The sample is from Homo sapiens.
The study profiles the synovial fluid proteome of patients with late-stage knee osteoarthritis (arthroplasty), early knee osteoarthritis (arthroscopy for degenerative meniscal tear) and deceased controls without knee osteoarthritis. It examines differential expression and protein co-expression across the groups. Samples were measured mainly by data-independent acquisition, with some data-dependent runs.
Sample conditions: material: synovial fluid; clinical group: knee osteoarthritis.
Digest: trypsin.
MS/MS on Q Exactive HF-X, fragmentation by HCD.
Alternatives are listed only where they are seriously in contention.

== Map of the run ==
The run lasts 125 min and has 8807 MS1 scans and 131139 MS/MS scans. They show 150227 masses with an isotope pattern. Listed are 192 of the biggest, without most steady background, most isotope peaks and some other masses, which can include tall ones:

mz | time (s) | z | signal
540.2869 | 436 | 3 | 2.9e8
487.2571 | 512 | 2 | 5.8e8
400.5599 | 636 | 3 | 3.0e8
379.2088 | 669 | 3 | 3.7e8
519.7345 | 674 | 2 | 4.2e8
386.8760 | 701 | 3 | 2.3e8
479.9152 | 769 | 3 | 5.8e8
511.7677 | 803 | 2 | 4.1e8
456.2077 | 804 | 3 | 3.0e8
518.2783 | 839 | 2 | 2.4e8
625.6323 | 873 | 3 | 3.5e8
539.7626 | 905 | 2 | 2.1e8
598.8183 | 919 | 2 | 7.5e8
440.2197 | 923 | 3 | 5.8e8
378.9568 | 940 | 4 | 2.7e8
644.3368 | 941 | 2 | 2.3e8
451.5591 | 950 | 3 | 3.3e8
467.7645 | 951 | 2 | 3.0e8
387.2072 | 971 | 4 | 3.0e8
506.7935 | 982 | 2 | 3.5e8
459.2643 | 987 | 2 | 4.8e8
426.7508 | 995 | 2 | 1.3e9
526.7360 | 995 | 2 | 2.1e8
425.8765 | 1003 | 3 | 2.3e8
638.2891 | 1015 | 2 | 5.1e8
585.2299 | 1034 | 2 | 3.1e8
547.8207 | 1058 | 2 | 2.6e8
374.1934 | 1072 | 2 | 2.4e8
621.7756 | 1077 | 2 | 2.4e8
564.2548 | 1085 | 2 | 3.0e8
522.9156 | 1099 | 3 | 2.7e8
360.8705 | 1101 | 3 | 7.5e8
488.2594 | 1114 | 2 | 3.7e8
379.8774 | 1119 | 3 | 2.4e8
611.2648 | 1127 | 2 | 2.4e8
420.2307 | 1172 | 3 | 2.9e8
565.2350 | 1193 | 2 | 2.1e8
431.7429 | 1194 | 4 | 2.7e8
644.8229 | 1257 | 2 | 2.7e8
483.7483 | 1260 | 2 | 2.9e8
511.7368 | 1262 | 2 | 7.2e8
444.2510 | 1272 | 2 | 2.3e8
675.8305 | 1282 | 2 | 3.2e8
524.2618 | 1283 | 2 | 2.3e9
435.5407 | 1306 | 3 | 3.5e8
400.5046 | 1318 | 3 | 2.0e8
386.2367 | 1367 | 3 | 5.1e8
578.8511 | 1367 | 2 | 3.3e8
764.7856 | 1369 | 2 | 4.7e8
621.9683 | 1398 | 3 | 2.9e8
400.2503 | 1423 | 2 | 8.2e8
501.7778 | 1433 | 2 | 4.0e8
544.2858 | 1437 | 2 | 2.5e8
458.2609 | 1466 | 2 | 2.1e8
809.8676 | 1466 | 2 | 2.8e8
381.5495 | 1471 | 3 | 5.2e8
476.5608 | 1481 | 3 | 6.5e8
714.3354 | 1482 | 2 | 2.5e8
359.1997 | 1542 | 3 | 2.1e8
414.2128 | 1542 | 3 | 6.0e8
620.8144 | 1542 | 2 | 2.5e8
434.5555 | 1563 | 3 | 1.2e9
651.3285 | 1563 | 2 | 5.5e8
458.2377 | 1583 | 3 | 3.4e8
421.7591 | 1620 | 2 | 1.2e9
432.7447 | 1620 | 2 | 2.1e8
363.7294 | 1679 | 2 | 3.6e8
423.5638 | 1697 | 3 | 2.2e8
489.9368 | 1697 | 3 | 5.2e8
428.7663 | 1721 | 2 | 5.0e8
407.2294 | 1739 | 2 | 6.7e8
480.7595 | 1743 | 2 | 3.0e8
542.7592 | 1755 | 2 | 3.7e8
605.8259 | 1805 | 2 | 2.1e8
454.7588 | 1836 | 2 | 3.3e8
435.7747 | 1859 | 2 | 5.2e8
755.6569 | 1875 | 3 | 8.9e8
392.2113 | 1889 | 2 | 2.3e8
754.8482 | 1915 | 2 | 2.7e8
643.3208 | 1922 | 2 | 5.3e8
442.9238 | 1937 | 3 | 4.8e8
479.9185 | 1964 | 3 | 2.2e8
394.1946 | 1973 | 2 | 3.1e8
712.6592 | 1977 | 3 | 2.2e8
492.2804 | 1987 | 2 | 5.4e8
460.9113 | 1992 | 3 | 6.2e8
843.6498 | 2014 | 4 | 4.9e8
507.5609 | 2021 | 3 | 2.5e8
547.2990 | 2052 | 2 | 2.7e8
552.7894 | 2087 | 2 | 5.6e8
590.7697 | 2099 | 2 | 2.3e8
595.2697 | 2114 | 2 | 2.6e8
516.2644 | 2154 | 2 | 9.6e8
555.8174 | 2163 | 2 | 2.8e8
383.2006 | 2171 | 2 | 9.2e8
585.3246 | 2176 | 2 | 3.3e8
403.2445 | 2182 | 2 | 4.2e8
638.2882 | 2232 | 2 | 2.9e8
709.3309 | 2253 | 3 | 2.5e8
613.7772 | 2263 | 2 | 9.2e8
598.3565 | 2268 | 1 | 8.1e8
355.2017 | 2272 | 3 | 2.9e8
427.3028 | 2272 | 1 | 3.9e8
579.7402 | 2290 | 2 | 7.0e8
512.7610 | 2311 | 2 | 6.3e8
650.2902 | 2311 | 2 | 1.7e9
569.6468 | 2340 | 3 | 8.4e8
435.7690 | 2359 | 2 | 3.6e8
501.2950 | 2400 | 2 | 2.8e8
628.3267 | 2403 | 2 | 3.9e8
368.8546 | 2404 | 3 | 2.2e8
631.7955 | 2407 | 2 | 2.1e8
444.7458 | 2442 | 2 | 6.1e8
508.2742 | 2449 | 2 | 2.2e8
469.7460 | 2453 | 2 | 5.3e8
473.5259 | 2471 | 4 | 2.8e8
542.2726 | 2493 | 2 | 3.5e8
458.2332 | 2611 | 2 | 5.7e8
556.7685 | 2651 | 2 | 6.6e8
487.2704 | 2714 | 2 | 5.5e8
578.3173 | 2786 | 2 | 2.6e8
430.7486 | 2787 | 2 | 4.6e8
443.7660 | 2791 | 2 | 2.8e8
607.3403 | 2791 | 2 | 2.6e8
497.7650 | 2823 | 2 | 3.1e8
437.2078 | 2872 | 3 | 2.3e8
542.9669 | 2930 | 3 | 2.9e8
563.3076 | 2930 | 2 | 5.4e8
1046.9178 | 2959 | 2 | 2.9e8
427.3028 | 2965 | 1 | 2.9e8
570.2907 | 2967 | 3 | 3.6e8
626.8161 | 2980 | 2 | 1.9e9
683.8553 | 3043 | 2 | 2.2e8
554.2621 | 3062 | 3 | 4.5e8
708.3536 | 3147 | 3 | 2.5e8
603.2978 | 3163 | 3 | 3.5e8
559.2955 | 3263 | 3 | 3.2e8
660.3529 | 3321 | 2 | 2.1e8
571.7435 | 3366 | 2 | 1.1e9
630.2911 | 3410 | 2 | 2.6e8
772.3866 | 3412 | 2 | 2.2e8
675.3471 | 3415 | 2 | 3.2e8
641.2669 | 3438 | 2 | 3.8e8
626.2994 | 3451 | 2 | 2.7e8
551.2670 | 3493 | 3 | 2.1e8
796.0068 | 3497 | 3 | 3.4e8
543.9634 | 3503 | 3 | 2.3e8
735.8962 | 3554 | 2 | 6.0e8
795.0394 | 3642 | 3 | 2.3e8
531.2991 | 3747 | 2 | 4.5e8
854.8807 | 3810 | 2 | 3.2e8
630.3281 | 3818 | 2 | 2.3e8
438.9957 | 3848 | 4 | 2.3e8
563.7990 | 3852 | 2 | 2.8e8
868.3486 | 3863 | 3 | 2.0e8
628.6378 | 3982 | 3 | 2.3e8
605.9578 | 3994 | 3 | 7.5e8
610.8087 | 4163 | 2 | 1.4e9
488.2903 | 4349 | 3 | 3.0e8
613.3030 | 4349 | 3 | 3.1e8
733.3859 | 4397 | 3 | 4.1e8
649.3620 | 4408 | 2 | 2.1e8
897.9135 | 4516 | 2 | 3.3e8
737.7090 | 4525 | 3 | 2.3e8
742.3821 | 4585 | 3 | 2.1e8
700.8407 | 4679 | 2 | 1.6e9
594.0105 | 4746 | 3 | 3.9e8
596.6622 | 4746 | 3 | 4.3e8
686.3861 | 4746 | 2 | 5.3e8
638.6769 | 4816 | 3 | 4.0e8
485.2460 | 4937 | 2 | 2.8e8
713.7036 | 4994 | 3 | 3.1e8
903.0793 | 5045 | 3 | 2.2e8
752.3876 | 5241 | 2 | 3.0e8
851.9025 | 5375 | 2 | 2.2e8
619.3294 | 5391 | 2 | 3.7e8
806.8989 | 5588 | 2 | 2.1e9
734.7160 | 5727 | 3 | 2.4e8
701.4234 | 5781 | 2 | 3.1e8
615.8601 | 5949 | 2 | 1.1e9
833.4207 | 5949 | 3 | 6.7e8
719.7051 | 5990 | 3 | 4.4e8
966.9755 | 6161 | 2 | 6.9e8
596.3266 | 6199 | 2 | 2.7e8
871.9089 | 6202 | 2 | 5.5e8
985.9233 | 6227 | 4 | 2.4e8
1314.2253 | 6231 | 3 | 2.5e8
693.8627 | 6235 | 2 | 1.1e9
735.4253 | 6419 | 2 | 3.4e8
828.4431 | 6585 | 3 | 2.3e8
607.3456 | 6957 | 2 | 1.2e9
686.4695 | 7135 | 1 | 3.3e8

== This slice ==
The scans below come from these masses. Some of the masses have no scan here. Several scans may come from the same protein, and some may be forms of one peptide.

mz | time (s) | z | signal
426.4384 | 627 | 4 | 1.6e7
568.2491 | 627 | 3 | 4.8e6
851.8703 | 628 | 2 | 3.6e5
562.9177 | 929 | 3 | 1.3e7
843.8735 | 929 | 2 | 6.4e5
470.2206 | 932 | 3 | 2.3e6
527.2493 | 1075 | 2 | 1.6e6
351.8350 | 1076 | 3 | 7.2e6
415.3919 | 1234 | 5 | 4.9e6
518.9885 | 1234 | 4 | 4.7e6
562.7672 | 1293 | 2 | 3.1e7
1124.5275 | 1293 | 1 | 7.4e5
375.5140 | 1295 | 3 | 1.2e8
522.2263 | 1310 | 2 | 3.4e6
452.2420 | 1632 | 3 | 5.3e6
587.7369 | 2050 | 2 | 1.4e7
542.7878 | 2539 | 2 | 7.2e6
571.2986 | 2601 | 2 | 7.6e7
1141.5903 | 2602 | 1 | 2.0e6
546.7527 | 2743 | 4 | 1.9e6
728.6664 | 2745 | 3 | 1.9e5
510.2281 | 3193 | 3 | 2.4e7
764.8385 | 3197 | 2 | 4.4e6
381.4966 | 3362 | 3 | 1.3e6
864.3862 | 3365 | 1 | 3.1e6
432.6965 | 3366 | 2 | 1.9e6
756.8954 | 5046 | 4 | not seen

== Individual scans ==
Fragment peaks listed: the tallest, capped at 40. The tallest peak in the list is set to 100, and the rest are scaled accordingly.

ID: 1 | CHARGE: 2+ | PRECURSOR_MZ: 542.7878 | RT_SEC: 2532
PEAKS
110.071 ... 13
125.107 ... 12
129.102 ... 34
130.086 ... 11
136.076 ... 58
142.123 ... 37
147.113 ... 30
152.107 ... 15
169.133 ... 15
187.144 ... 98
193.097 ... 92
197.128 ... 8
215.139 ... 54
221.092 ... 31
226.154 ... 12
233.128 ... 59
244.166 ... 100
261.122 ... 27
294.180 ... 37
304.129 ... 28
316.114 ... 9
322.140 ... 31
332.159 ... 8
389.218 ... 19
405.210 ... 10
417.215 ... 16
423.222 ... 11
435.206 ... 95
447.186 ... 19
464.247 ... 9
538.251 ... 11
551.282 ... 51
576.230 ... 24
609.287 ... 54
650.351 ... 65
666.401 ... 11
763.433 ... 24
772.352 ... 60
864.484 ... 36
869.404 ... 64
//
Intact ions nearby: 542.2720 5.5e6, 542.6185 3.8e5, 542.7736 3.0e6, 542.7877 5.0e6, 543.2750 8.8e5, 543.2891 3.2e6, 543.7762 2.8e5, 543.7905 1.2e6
Assignment: GYTLVSGYPK
Chance of being right: 99%
Annotation:
ion	m/z
y1	147.11
y2	244.17
y4	464.25
y5	551.28
y6	650.35
y7	763.43
y8	864.48
b2	221.09
b3	322.14
y1-H2O	129.10
y1-NH3	130.09
y2-H2O	226.15
y3-H2O	389.22
b3-H2O	304.13
b4-H2O	417.22
a2	193.10
int(TL-CO)	187.14
int(TL-H2O)	197.13
int(TL)	215.14
int(YP-CO)	233.13
int(YP)	261.12
imm. Y	136.08

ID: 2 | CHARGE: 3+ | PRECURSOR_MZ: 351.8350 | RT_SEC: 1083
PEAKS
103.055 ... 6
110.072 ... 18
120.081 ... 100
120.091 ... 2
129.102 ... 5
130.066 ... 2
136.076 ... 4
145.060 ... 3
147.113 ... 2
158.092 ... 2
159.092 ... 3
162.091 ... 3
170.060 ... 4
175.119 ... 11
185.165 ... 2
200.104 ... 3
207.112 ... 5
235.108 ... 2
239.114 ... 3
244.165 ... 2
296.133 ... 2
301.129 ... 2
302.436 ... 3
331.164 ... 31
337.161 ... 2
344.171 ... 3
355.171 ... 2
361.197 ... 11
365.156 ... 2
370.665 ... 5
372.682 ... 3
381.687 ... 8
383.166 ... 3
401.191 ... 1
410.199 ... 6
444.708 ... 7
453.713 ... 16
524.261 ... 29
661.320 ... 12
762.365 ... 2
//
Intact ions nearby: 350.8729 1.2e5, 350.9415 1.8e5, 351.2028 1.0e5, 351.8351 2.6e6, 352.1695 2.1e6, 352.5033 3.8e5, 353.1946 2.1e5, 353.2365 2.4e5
Assignment: FSGTHYWR
Chance of being right: 99%
Annotation:
ion	m/z
y1	175.12
y2	361.20
y3	524.26
y4	661.32
y4^2	331.16
y5	762.37
y5^2	381.69
y6^2	410.20
y7^2	453.71
b2	235.11
y1-NH3	158.09
y2-NH3	344.17
y5-H2O^2	372.68
y6-H2O^2	401.19
y7-H2O^2	444.71
a2	207.11
int(SG)	145.06
int(TH)	239.11
int(GTH)	296.13
int(HY)	301.13
int(SGTH)	383.17
imm. H	110.07
imm. F	120.08
imm. Y	136.08
imm. W	159.09

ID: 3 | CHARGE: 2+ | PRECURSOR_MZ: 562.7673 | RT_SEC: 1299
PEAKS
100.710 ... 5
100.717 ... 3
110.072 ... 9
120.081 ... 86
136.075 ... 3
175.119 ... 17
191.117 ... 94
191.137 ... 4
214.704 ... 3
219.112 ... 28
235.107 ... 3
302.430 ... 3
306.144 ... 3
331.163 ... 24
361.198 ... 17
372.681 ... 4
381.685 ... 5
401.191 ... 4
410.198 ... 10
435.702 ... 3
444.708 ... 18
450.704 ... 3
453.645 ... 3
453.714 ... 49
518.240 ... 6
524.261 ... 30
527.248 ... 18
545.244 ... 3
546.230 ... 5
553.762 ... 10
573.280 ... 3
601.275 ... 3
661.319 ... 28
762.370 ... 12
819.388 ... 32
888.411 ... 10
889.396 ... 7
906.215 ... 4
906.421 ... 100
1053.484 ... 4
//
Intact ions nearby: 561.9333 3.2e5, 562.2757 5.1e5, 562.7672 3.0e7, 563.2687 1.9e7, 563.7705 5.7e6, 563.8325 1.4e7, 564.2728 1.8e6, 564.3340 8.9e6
Compared with scan 2, the neutral mass is about 71.04 Da heavier. Recurring here: that scan's y2, y3, y4, y4^2, y5, y5^2, y6^2 and y7^2. Shifted by that mass: scan 2's b2 to 306.14 (b3 here).
Assignment: AFSGTHYWR
Chance of being right: 99%
Annotation:
ion	m/z
y1	175.12
y2	361.20
y3	524.26
y4	661.32
y4^2	331.16
y5	762.37
y5^2	381.69
y6	819.39
y6^2	410.20
y7	906.42
y7^2	453.71
y8	1053.48
y8^2	527.25
b2	219.11
b3	306.14
b6	601.28
y5-H2O^2	372.68
y6-H2O^2	401.19
y7-H2O	888.41
y7-NH3	889.40
y7-H2O^2	444.71
y8-H2O^2	518.24
a2	191.12
a6	573.28
precursor-H2O^2	553.76
int(FS)	235.11
imm. H	110.07
imm. F	120.08
imm. Y	136.08

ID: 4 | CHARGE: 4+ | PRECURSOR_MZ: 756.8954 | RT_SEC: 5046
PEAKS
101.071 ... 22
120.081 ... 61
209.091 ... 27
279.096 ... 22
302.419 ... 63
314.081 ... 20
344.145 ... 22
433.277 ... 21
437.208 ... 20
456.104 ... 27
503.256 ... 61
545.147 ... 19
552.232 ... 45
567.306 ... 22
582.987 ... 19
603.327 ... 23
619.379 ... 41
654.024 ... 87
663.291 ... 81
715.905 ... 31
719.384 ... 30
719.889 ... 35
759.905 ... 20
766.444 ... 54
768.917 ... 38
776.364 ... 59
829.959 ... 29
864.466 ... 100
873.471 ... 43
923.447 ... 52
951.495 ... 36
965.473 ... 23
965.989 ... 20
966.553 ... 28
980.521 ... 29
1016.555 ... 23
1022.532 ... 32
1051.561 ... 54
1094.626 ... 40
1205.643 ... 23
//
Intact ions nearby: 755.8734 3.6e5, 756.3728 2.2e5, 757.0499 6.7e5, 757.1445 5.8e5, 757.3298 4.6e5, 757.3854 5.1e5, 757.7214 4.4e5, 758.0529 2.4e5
Assignment: RLEKEVGTPHGIILDSVDAAFIC[Carbamidomethyl]PGSSR
Chance of being right: 90%
Annotation:
ion	m/z
y5	503.26
y6	663.29
y7	776.36
y8	923.45
b13^2	715.91
b15^2	829.96
b16^2	873.47
b18^2	980.52
b18^3	654.02
b20^2	1051.56
b16-H2O^2	864.47
imm. F	120.08

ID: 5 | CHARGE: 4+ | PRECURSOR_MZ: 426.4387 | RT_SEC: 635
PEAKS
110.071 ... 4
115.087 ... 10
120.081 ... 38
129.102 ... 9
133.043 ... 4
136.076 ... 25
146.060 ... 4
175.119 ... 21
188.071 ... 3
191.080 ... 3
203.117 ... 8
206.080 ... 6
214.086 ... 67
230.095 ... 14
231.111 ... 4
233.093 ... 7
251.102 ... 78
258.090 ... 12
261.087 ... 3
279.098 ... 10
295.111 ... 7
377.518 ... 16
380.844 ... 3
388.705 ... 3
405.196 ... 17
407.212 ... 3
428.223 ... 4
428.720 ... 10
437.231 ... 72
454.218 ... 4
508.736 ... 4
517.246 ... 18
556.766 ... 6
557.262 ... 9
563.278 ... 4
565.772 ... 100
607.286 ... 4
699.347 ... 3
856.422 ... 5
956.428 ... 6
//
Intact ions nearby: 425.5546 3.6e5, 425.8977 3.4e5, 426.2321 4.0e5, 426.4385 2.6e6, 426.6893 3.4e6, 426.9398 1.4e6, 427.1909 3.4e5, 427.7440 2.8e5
Assignment: DYFM[Oxidation]PC[Carbamidomethyl]PGRGHGHR
Chance of being right: 99%
Annotation:
ion	m/z
y1	175.12
y5	563.28
y7^2	388.71
y8^2	437.23
y9^2	517.25
y10^2	565.77
y10^3	377.52
b2	279.10
y8-NH3	856.42
y8-NH3^2	428.72
y9-NH3^2	508.74
y10-NH3^2	557.26
b2-H2O	261.09
a2	251.10
int(PC[Carbamidomethyl]-CO)	230.10
int(PC[Carbamidomethyl])	258.09
int(FM[Oxidation])	295.11
imm. H	110.07
imm. F	120.08
imm. C(cam)	133.04
imm. Y	136.08

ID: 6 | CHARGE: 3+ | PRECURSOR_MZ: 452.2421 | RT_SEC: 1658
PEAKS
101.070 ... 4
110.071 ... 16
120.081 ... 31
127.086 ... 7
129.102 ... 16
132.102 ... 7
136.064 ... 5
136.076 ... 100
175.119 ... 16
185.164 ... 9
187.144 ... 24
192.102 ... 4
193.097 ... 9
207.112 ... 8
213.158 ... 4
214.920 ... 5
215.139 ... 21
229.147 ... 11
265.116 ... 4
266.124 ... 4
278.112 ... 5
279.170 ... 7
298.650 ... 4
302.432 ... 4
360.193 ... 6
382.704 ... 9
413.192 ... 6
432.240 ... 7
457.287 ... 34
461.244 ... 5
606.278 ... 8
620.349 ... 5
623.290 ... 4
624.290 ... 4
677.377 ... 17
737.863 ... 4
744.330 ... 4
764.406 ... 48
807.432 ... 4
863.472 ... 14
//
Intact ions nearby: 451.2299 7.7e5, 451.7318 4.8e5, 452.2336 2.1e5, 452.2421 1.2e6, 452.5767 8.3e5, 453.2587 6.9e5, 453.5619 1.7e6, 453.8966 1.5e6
Assignment: GGYTLVSGYPK[Carbamidomethyl]R
Chance of being right: 75%
Annotation:
ion	m/z
y1	175.12
y3	457.29
y3^2	229.15
y4	620.35
y5	677.38
y6	764.41
y6^2	382.70
y7	863.47
y7^2	432.24
b3	278.11
int(LV-CO)	185.16
int(TL-CO)	187.14
int(LV)	213.16
int(TL)	215.14
int(YT)	265.12
imm. Y	136.08

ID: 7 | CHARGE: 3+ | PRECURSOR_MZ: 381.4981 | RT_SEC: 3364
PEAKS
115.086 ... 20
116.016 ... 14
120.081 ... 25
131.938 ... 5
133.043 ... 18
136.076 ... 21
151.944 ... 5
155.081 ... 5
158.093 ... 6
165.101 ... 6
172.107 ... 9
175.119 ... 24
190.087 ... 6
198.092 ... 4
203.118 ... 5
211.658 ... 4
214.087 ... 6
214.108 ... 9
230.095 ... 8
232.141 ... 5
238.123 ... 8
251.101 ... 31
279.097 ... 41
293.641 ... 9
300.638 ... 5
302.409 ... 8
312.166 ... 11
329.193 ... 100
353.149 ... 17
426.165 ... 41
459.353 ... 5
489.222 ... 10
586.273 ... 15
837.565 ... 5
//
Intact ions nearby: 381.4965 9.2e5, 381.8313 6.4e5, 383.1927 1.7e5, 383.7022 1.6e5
Assignment: DYFMPC[Carbamidomethyl]PGR
Chance of being right: 99%
Annotation:
ion	m/z
y1	175.12
y2	232.14
y3	329.19
y3^2	165.10
y4	489.22
y5	586.27
y5^2	293.64
b2	279.10
b3	426.17
y1-NH3	158.09
y3-NH3	312.17
a2	251.10
int(PG)	155.08
imm. F	120.08
imm. C(cam)	133.04
imm. Y	136.08

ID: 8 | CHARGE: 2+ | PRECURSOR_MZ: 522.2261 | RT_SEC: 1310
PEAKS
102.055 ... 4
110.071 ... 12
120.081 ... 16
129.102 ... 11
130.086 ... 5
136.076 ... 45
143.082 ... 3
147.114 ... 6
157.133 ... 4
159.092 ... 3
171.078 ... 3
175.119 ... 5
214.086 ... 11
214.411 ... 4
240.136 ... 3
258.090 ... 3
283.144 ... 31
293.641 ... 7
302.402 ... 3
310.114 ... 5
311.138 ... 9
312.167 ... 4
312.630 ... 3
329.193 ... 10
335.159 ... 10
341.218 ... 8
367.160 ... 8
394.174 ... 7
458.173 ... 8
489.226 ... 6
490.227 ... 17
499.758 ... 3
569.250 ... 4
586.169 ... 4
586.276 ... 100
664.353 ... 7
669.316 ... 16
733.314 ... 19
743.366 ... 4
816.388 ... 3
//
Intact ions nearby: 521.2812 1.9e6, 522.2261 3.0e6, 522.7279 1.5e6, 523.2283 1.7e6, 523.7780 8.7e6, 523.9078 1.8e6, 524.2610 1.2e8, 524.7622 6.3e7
Against scan 7, the neutral mass is about 99.03 Da lighter. Shared peaks include that scan's y1, y3, y4, y5 and y5^2.
Assignment: YFM[Oxidation]PC[Carbamidomethyl]PGR
Chance of being right: 99%
Annotation:
ion	m/z
y1	175.12
y3	329.19
y4	489.23
y5	586.28
y5^2	293.64
y6	733.31
y6^2	367.16
b2	311.14
b3	458.17
y3-NH3	312.17
y5-NH3	569.25
y6-CH4SO	669.32
y6-CH4SO^2	335.16
b3-CH4SO	394.17
a2	283.14
precursor-CH4SO^2	490.23
int(PC[Carbamidomethyl])	258.09
imm. F	120.08
imm. Y	136.08

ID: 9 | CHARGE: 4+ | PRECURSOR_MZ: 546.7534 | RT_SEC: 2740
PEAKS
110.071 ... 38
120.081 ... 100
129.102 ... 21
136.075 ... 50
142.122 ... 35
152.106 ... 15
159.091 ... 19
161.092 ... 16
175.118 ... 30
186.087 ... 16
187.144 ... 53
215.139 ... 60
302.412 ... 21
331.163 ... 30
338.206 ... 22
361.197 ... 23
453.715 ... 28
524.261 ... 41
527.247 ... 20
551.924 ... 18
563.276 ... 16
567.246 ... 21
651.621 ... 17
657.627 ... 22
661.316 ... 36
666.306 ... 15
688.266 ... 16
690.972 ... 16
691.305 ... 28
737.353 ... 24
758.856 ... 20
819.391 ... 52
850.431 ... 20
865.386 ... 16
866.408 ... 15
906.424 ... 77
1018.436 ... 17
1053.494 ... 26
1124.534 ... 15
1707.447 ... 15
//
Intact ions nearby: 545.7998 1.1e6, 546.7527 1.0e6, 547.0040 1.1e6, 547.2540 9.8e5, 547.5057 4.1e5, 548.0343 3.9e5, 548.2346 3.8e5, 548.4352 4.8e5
Against scan 3, the neutral mass is about 1059.46 Da heavier. Recurring here: that scan's y3, y4, y4^2, y6, y7, y7^2, y8 and y8^2.
Assignment: LTSDNHGATYAFSGTHYWR
Chance of being right: 99%
Annotation:
ion	m/z
y1	175.12
y2	361.20
y3	524.26
y4	661.32
y4^2	331.16
y6	819.39
y7	906.42
y7^2	453.72
y8	1053.49
y8^2	527.25
y9	1124.53
y13^2	758.86
y14^3	551.92
y18^3	690.97
b2	215.14
a2	187.14
imm. H	110.07
imm. F	120.08
imm. Y	136.08
imm. W	159.09
y18^3 M+1	691.31

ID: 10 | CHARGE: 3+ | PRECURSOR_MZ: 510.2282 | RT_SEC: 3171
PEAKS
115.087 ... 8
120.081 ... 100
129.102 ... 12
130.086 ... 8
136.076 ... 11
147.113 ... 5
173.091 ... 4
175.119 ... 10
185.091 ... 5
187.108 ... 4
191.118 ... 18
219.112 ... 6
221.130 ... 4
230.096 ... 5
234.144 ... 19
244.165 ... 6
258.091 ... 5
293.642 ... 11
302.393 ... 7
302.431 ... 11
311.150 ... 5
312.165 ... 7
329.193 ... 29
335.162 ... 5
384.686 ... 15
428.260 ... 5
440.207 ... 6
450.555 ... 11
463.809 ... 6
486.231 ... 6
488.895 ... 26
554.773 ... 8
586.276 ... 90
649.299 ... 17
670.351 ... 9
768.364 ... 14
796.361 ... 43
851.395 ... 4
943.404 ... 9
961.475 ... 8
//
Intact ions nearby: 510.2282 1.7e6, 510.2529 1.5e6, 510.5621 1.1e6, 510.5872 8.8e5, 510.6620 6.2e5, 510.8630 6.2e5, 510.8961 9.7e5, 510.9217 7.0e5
Relative to scan 8, this peptide measures about 485.23 Da heavier. Shared peaks include that scan's y1, y3, y5 and y5^2. Shifted by that mass: that scan's b2 to 796.36 (b6 here), b3 to 943.40 (b7 here).
Assignment: DVRDYFM[Oxidation]PC[Carbamidomethyl]PGR
Chance of being right: 99%
Annotation:
ion	m/z
y1	175.12
y3	329.19
y5	586.28
y5^2	293.64
b4	486.23
b5	649.30
b6	796.36
b7	943.40
y3-NH3	312.17
a2	187.11
a6	768.36
precursor-CH4SO^3	488.90
int(PC[Carbamidomethyl]-CO)	230.10
int(PC[Carbamidomethyl])	258.09
imm. F	120.08
imm. Y	136.08

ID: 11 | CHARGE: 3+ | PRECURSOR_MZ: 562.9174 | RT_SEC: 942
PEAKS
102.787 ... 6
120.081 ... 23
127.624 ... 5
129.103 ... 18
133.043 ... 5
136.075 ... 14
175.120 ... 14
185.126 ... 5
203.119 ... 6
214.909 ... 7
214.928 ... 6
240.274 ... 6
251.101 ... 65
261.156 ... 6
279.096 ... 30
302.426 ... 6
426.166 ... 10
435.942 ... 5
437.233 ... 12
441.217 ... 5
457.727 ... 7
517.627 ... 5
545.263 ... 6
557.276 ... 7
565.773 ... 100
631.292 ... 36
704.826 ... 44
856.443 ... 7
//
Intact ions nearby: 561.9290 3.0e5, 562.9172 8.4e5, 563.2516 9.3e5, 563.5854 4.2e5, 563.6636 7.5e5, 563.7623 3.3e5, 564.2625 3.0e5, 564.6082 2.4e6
Against scan 5, the neutral mass is about 16.00 Da lighter. The peaks in common include scan 5's b2, y1, y8^2 and y10^2.
Assignment: DYFMPC[Carbamidomethyl]PGRGHGHR
Chance of being right: 90%
Annotation:
ion	m/z
y1	175.12
y8^2	437.23
y10^2	565.77
y11^2	631.29
y12^2	704.83
b2	279.10
b3	426.17
a2	251.10
imm. F	120.08
imm. C(cam)	133.04
imm. Y	136.08

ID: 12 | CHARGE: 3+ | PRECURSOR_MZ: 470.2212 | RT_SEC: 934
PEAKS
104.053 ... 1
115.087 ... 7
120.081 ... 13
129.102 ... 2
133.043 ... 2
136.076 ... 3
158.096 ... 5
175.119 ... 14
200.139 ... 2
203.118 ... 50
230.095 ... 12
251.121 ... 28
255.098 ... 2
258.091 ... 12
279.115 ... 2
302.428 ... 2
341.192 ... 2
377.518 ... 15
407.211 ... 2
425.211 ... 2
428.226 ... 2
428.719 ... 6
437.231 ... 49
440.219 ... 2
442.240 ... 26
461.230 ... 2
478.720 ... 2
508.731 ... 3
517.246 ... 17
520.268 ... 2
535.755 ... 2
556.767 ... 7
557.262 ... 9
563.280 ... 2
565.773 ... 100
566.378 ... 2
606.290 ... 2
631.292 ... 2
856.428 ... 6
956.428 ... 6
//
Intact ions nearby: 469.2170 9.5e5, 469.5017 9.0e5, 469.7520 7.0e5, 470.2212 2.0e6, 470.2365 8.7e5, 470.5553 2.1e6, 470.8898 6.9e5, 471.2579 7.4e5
Against scan 11, the neutral mass is about 278.09 Da lighter. The peaks in common include that scan's y1, y8^2, y10^2 and y11^2.
Assignment: FMPC[Carbamidomethyl]PGRGHGHR
Chance of being right: 99%
Annotation:
ion	m/z
y1	175.12
y5	563.28
y8^2	437.23
y9^2	517.25
y10^2	565.77
y10^3	377.52
y11^2	631.29
b2	279.12
y8-NH3	856.43
y8-NH3^2	428.72
y9-NH3^2	508.73
y10-NH3^2	557.26
a2	251.12
int(PC[Carbamidomethyl]-CO)	230.10
int(PC[Carbamidomethyl])	258.09
imm. M	104.05
imm. F	120.08
imm. C(cam)	133.04

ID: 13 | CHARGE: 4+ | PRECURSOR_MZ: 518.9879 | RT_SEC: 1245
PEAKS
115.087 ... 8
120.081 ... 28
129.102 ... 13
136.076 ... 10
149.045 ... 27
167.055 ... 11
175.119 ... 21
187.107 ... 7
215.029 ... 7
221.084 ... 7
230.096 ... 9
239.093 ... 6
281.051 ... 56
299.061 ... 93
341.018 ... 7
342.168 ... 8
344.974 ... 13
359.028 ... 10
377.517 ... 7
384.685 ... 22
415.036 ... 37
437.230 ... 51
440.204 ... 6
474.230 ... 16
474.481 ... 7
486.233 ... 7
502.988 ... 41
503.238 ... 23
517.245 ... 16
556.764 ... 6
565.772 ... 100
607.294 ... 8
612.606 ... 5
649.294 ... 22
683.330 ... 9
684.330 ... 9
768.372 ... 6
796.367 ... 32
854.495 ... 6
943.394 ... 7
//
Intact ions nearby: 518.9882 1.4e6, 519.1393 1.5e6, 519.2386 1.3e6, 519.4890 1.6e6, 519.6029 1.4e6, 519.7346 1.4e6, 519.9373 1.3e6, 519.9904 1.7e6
Relative to scan 5, this peptide measures about 370.20 Da heavier. Shared peaks include that scan's y1, y8^2, y9^2, y10^2 and y10^3. Moved by the same mass: that scan's b2 to 649.29 (b5 here).
Assignment: DVRDYFM[Oxidation]PC[Carbamidomethyl]PGRGHGHR
Chance of being right: 90%
Annotation:
ion	m/z
y1	175.12
y8^2	437.23
y9^2	517.25
y10^2	565.77
y10^3	377.52
b4	486.23
b5	649.29
b6	796.37
b7	943.39
a2	187.11
precursor-CH4SO^4	502.99
imm. F	120.08
imm. Y	136.08
precursor-CH4SO^4 M+1	503.24

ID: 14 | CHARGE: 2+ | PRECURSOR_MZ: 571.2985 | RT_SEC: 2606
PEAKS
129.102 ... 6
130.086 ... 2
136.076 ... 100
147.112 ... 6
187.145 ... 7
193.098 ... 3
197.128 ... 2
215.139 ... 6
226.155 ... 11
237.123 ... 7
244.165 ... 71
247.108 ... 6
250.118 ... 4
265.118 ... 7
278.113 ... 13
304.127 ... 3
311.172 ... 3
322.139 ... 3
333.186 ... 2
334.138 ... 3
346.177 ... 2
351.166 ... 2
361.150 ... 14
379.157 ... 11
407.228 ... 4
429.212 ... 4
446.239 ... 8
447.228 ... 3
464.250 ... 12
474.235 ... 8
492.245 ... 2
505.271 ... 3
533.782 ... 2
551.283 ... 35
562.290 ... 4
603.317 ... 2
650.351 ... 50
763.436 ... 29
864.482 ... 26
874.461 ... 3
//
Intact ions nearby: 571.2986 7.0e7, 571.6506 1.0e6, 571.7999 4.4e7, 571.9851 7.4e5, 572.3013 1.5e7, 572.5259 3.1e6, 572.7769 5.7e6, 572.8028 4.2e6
Against scan 1, this peptide measures about 57.02 Da heavier. Shared peaks include that scan's y1, y2, y4, y5, y6, y7 and y8. Moved by the same mass: scan 1's b2 to 278.11 (b3 here), b3 to 379.16 (b4 here).
Assignment: GGYTLVSGYPK
Chance of being right: 99%
Annotation:
ion	m/z
y1	147.11
y2	244.17
y3	407.23
y4	464.25
y5	551.28
y6	650.35
y7	763.44
y8	864.48
b3	278.11
b4	379.16
b5	492.25
y1-H2O	129.10
y1-NH3	130.09
y2-H2O	226.16
y4-H2O	446.24
y4-NH3	447.23
y9-H2O^2	505.27
y10-H2O^2	533.78
b4-H2O	361.15
b5-H2O	474.24
a3	250.12
a4	351.17
precursor-H2O^2	562.29
int(TL-CO)	187.15
int(TL-H2O)	197.13
int(TL)	215.14
int(YT-CO)	237.12
int(YT-H2O)	247.11
int(YT)	265.12
int(GYT-H2O)	304.13
int(GYT)	322.14
imm. Y	136.08

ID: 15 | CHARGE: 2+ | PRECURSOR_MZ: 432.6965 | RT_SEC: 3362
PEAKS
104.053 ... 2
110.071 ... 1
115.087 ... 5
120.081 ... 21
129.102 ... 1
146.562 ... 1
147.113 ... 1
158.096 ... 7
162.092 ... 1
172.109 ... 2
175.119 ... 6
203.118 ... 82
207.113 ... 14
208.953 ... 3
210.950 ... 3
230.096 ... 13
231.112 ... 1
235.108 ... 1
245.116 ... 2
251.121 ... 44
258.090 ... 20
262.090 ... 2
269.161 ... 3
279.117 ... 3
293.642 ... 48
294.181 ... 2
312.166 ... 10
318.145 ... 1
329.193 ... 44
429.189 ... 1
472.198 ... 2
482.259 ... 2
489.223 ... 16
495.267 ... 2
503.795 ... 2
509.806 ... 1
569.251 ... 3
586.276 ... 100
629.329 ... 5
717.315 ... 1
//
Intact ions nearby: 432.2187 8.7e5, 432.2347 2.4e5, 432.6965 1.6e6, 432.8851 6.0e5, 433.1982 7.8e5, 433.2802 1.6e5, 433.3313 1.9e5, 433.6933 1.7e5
Relative to scan 7, this peptide measures about 278.09 Da lighter. Shared peaks include that scan's y1, y3, y4, y5 and y5^2.
Assignment: FMPC[Carbamidomethyl]PGR
Chance of being right: 99%
Annotation:
ion	m/z
y1	175.12
y3	329.19
y4	489.22
y4^2	245.12
y5	586.28
y5^2	293.64
y6	717.32
b2	279.12
y3-NH3	312.17
y4-NH3	472.20
y5-NH3	569.25
a2	251.12
int(PC[Carbamidomethyl]-CO)	230.10
int(PC[Carbamidomethyl])	258.09
imm. M	104.05
imm. F	120.08

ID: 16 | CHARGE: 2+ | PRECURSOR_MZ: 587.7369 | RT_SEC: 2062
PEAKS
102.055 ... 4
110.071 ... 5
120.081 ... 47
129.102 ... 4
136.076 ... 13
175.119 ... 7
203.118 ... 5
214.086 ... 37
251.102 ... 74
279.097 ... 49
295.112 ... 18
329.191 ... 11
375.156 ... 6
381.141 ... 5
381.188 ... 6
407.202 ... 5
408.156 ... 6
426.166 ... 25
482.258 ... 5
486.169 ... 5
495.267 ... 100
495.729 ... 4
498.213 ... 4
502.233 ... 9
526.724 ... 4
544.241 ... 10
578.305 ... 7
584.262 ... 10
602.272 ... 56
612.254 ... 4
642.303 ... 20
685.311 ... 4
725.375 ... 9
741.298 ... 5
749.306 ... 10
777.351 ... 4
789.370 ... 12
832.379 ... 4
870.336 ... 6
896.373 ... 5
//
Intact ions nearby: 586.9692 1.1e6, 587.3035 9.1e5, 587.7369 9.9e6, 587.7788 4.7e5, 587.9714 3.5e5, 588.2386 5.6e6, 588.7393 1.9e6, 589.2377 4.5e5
Assignment: DYFM[Oxidation]PC[Carbamidomethyl]P[Oxidation]GR
Chance of being right: 40%
Not ruled out: DYFM[Oxidation]P[Oxidation]C[Carbamidomethyl]PGR (confidence 35%)
Annotation, taking the likeliest candidate:
ion	m/z
y1	175.12
y5	602.27
y6	749.31
y6^2	375.16
y7	896.37
b2	279.10
b3	426.17
y6-CH4SO	685.31
y7-CH4SO	832.38
b3-H2O	408.16
a2	251.10
int(FM[Oxidation])	295.11
imm. F	120.08
imm. Y	136.08

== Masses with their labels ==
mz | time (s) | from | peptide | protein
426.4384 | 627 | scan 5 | DYFM[Oxidation]PC[Carbamidomethyl]PGRGHGHR | HPX
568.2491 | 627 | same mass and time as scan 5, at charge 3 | DYFM[Oxidation]PC[Carbamidomethyl]PGRGHGHR | HPX
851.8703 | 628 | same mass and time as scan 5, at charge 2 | DYFM[Oxidation]PC[Carbamidomethyl]PGRGHGHR | HPX
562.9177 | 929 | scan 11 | DYFMPC[Carbamidomethyl]PGRGHGHR | HPX
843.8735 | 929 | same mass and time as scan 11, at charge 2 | DYFMPC[Carbamidomethyl]PGRGHGHR | HPX
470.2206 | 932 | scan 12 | FMPC[Carbamidomethyl]PGRGHGHR | HPX
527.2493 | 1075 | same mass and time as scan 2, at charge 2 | FSGTHYWR | HPX
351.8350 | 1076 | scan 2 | FSGTHYWR | HPX
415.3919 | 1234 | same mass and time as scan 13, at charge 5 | DVRDYFM[Oxidation]PC[Carbamidomethyl]PGRGHGHR | HPX
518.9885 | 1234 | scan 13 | DVRDYFM[Oxidation]PC[Carbamidomethyl]PGRGHGHR | HPX
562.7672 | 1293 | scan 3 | AFSGTHYWR | HPX
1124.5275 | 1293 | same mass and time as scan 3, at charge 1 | AFSGTHYWR | HPX
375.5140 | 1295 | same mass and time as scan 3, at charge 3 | AFSGTHYWR | HPX
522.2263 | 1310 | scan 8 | YFM[Oxidation]PC[Carbamidomethyl]PGR | HPX
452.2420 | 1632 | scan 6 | GGYTLVSGYPK[Carbamidomethyl]R (uncertain) | HPX, if the peptide is right
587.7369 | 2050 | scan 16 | DYFM[Oxidation]PC[Carbamidomethyl]P[Oxidation]GR (only a guess) | HPX, if the peptide is right
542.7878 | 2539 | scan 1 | GYTLVSGYPK | HPX
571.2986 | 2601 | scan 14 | GGYTLVSGYPK | HPX
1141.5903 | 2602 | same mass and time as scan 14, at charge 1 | GGYTLVSGYPK | HPX
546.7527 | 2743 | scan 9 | LTSDNHGATYAFSGTHYWR | HPX
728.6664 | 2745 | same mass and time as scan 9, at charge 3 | LTSDNHGATYAFSGTHYWR | HPX
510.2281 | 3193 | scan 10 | DVRDYFM[Oxidation]PC[Carbamidomethyl]PGR | HPX
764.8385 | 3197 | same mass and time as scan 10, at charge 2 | DVRDYFM[Oxidation]PC[Carbamidomethyl]PGR | HPX
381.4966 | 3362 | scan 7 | DYFMPC[Carbamidomethyl]PGR | HPX
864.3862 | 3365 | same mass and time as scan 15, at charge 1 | FMPC[Carbamidomethyl]PGR | HPX
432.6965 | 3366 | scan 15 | FMPC[Carbamidomethyl]PGR | HPX
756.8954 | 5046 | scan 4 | RLEKEVGTPHGIILDSVDAAFIC[Carbamidomethyl]PGSSR | HPX

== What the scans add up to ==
- Scans 1, 2, 3, 4, 5, 7, 8, 9, 10, 11, 12, 13, 14 and 15: 13 peptides of Hemopexin (HPX, P02790). These scans cover residues 223-239, 266-284 and 333-371 of its 462 residues. Scans 6 and 16 may belong here too.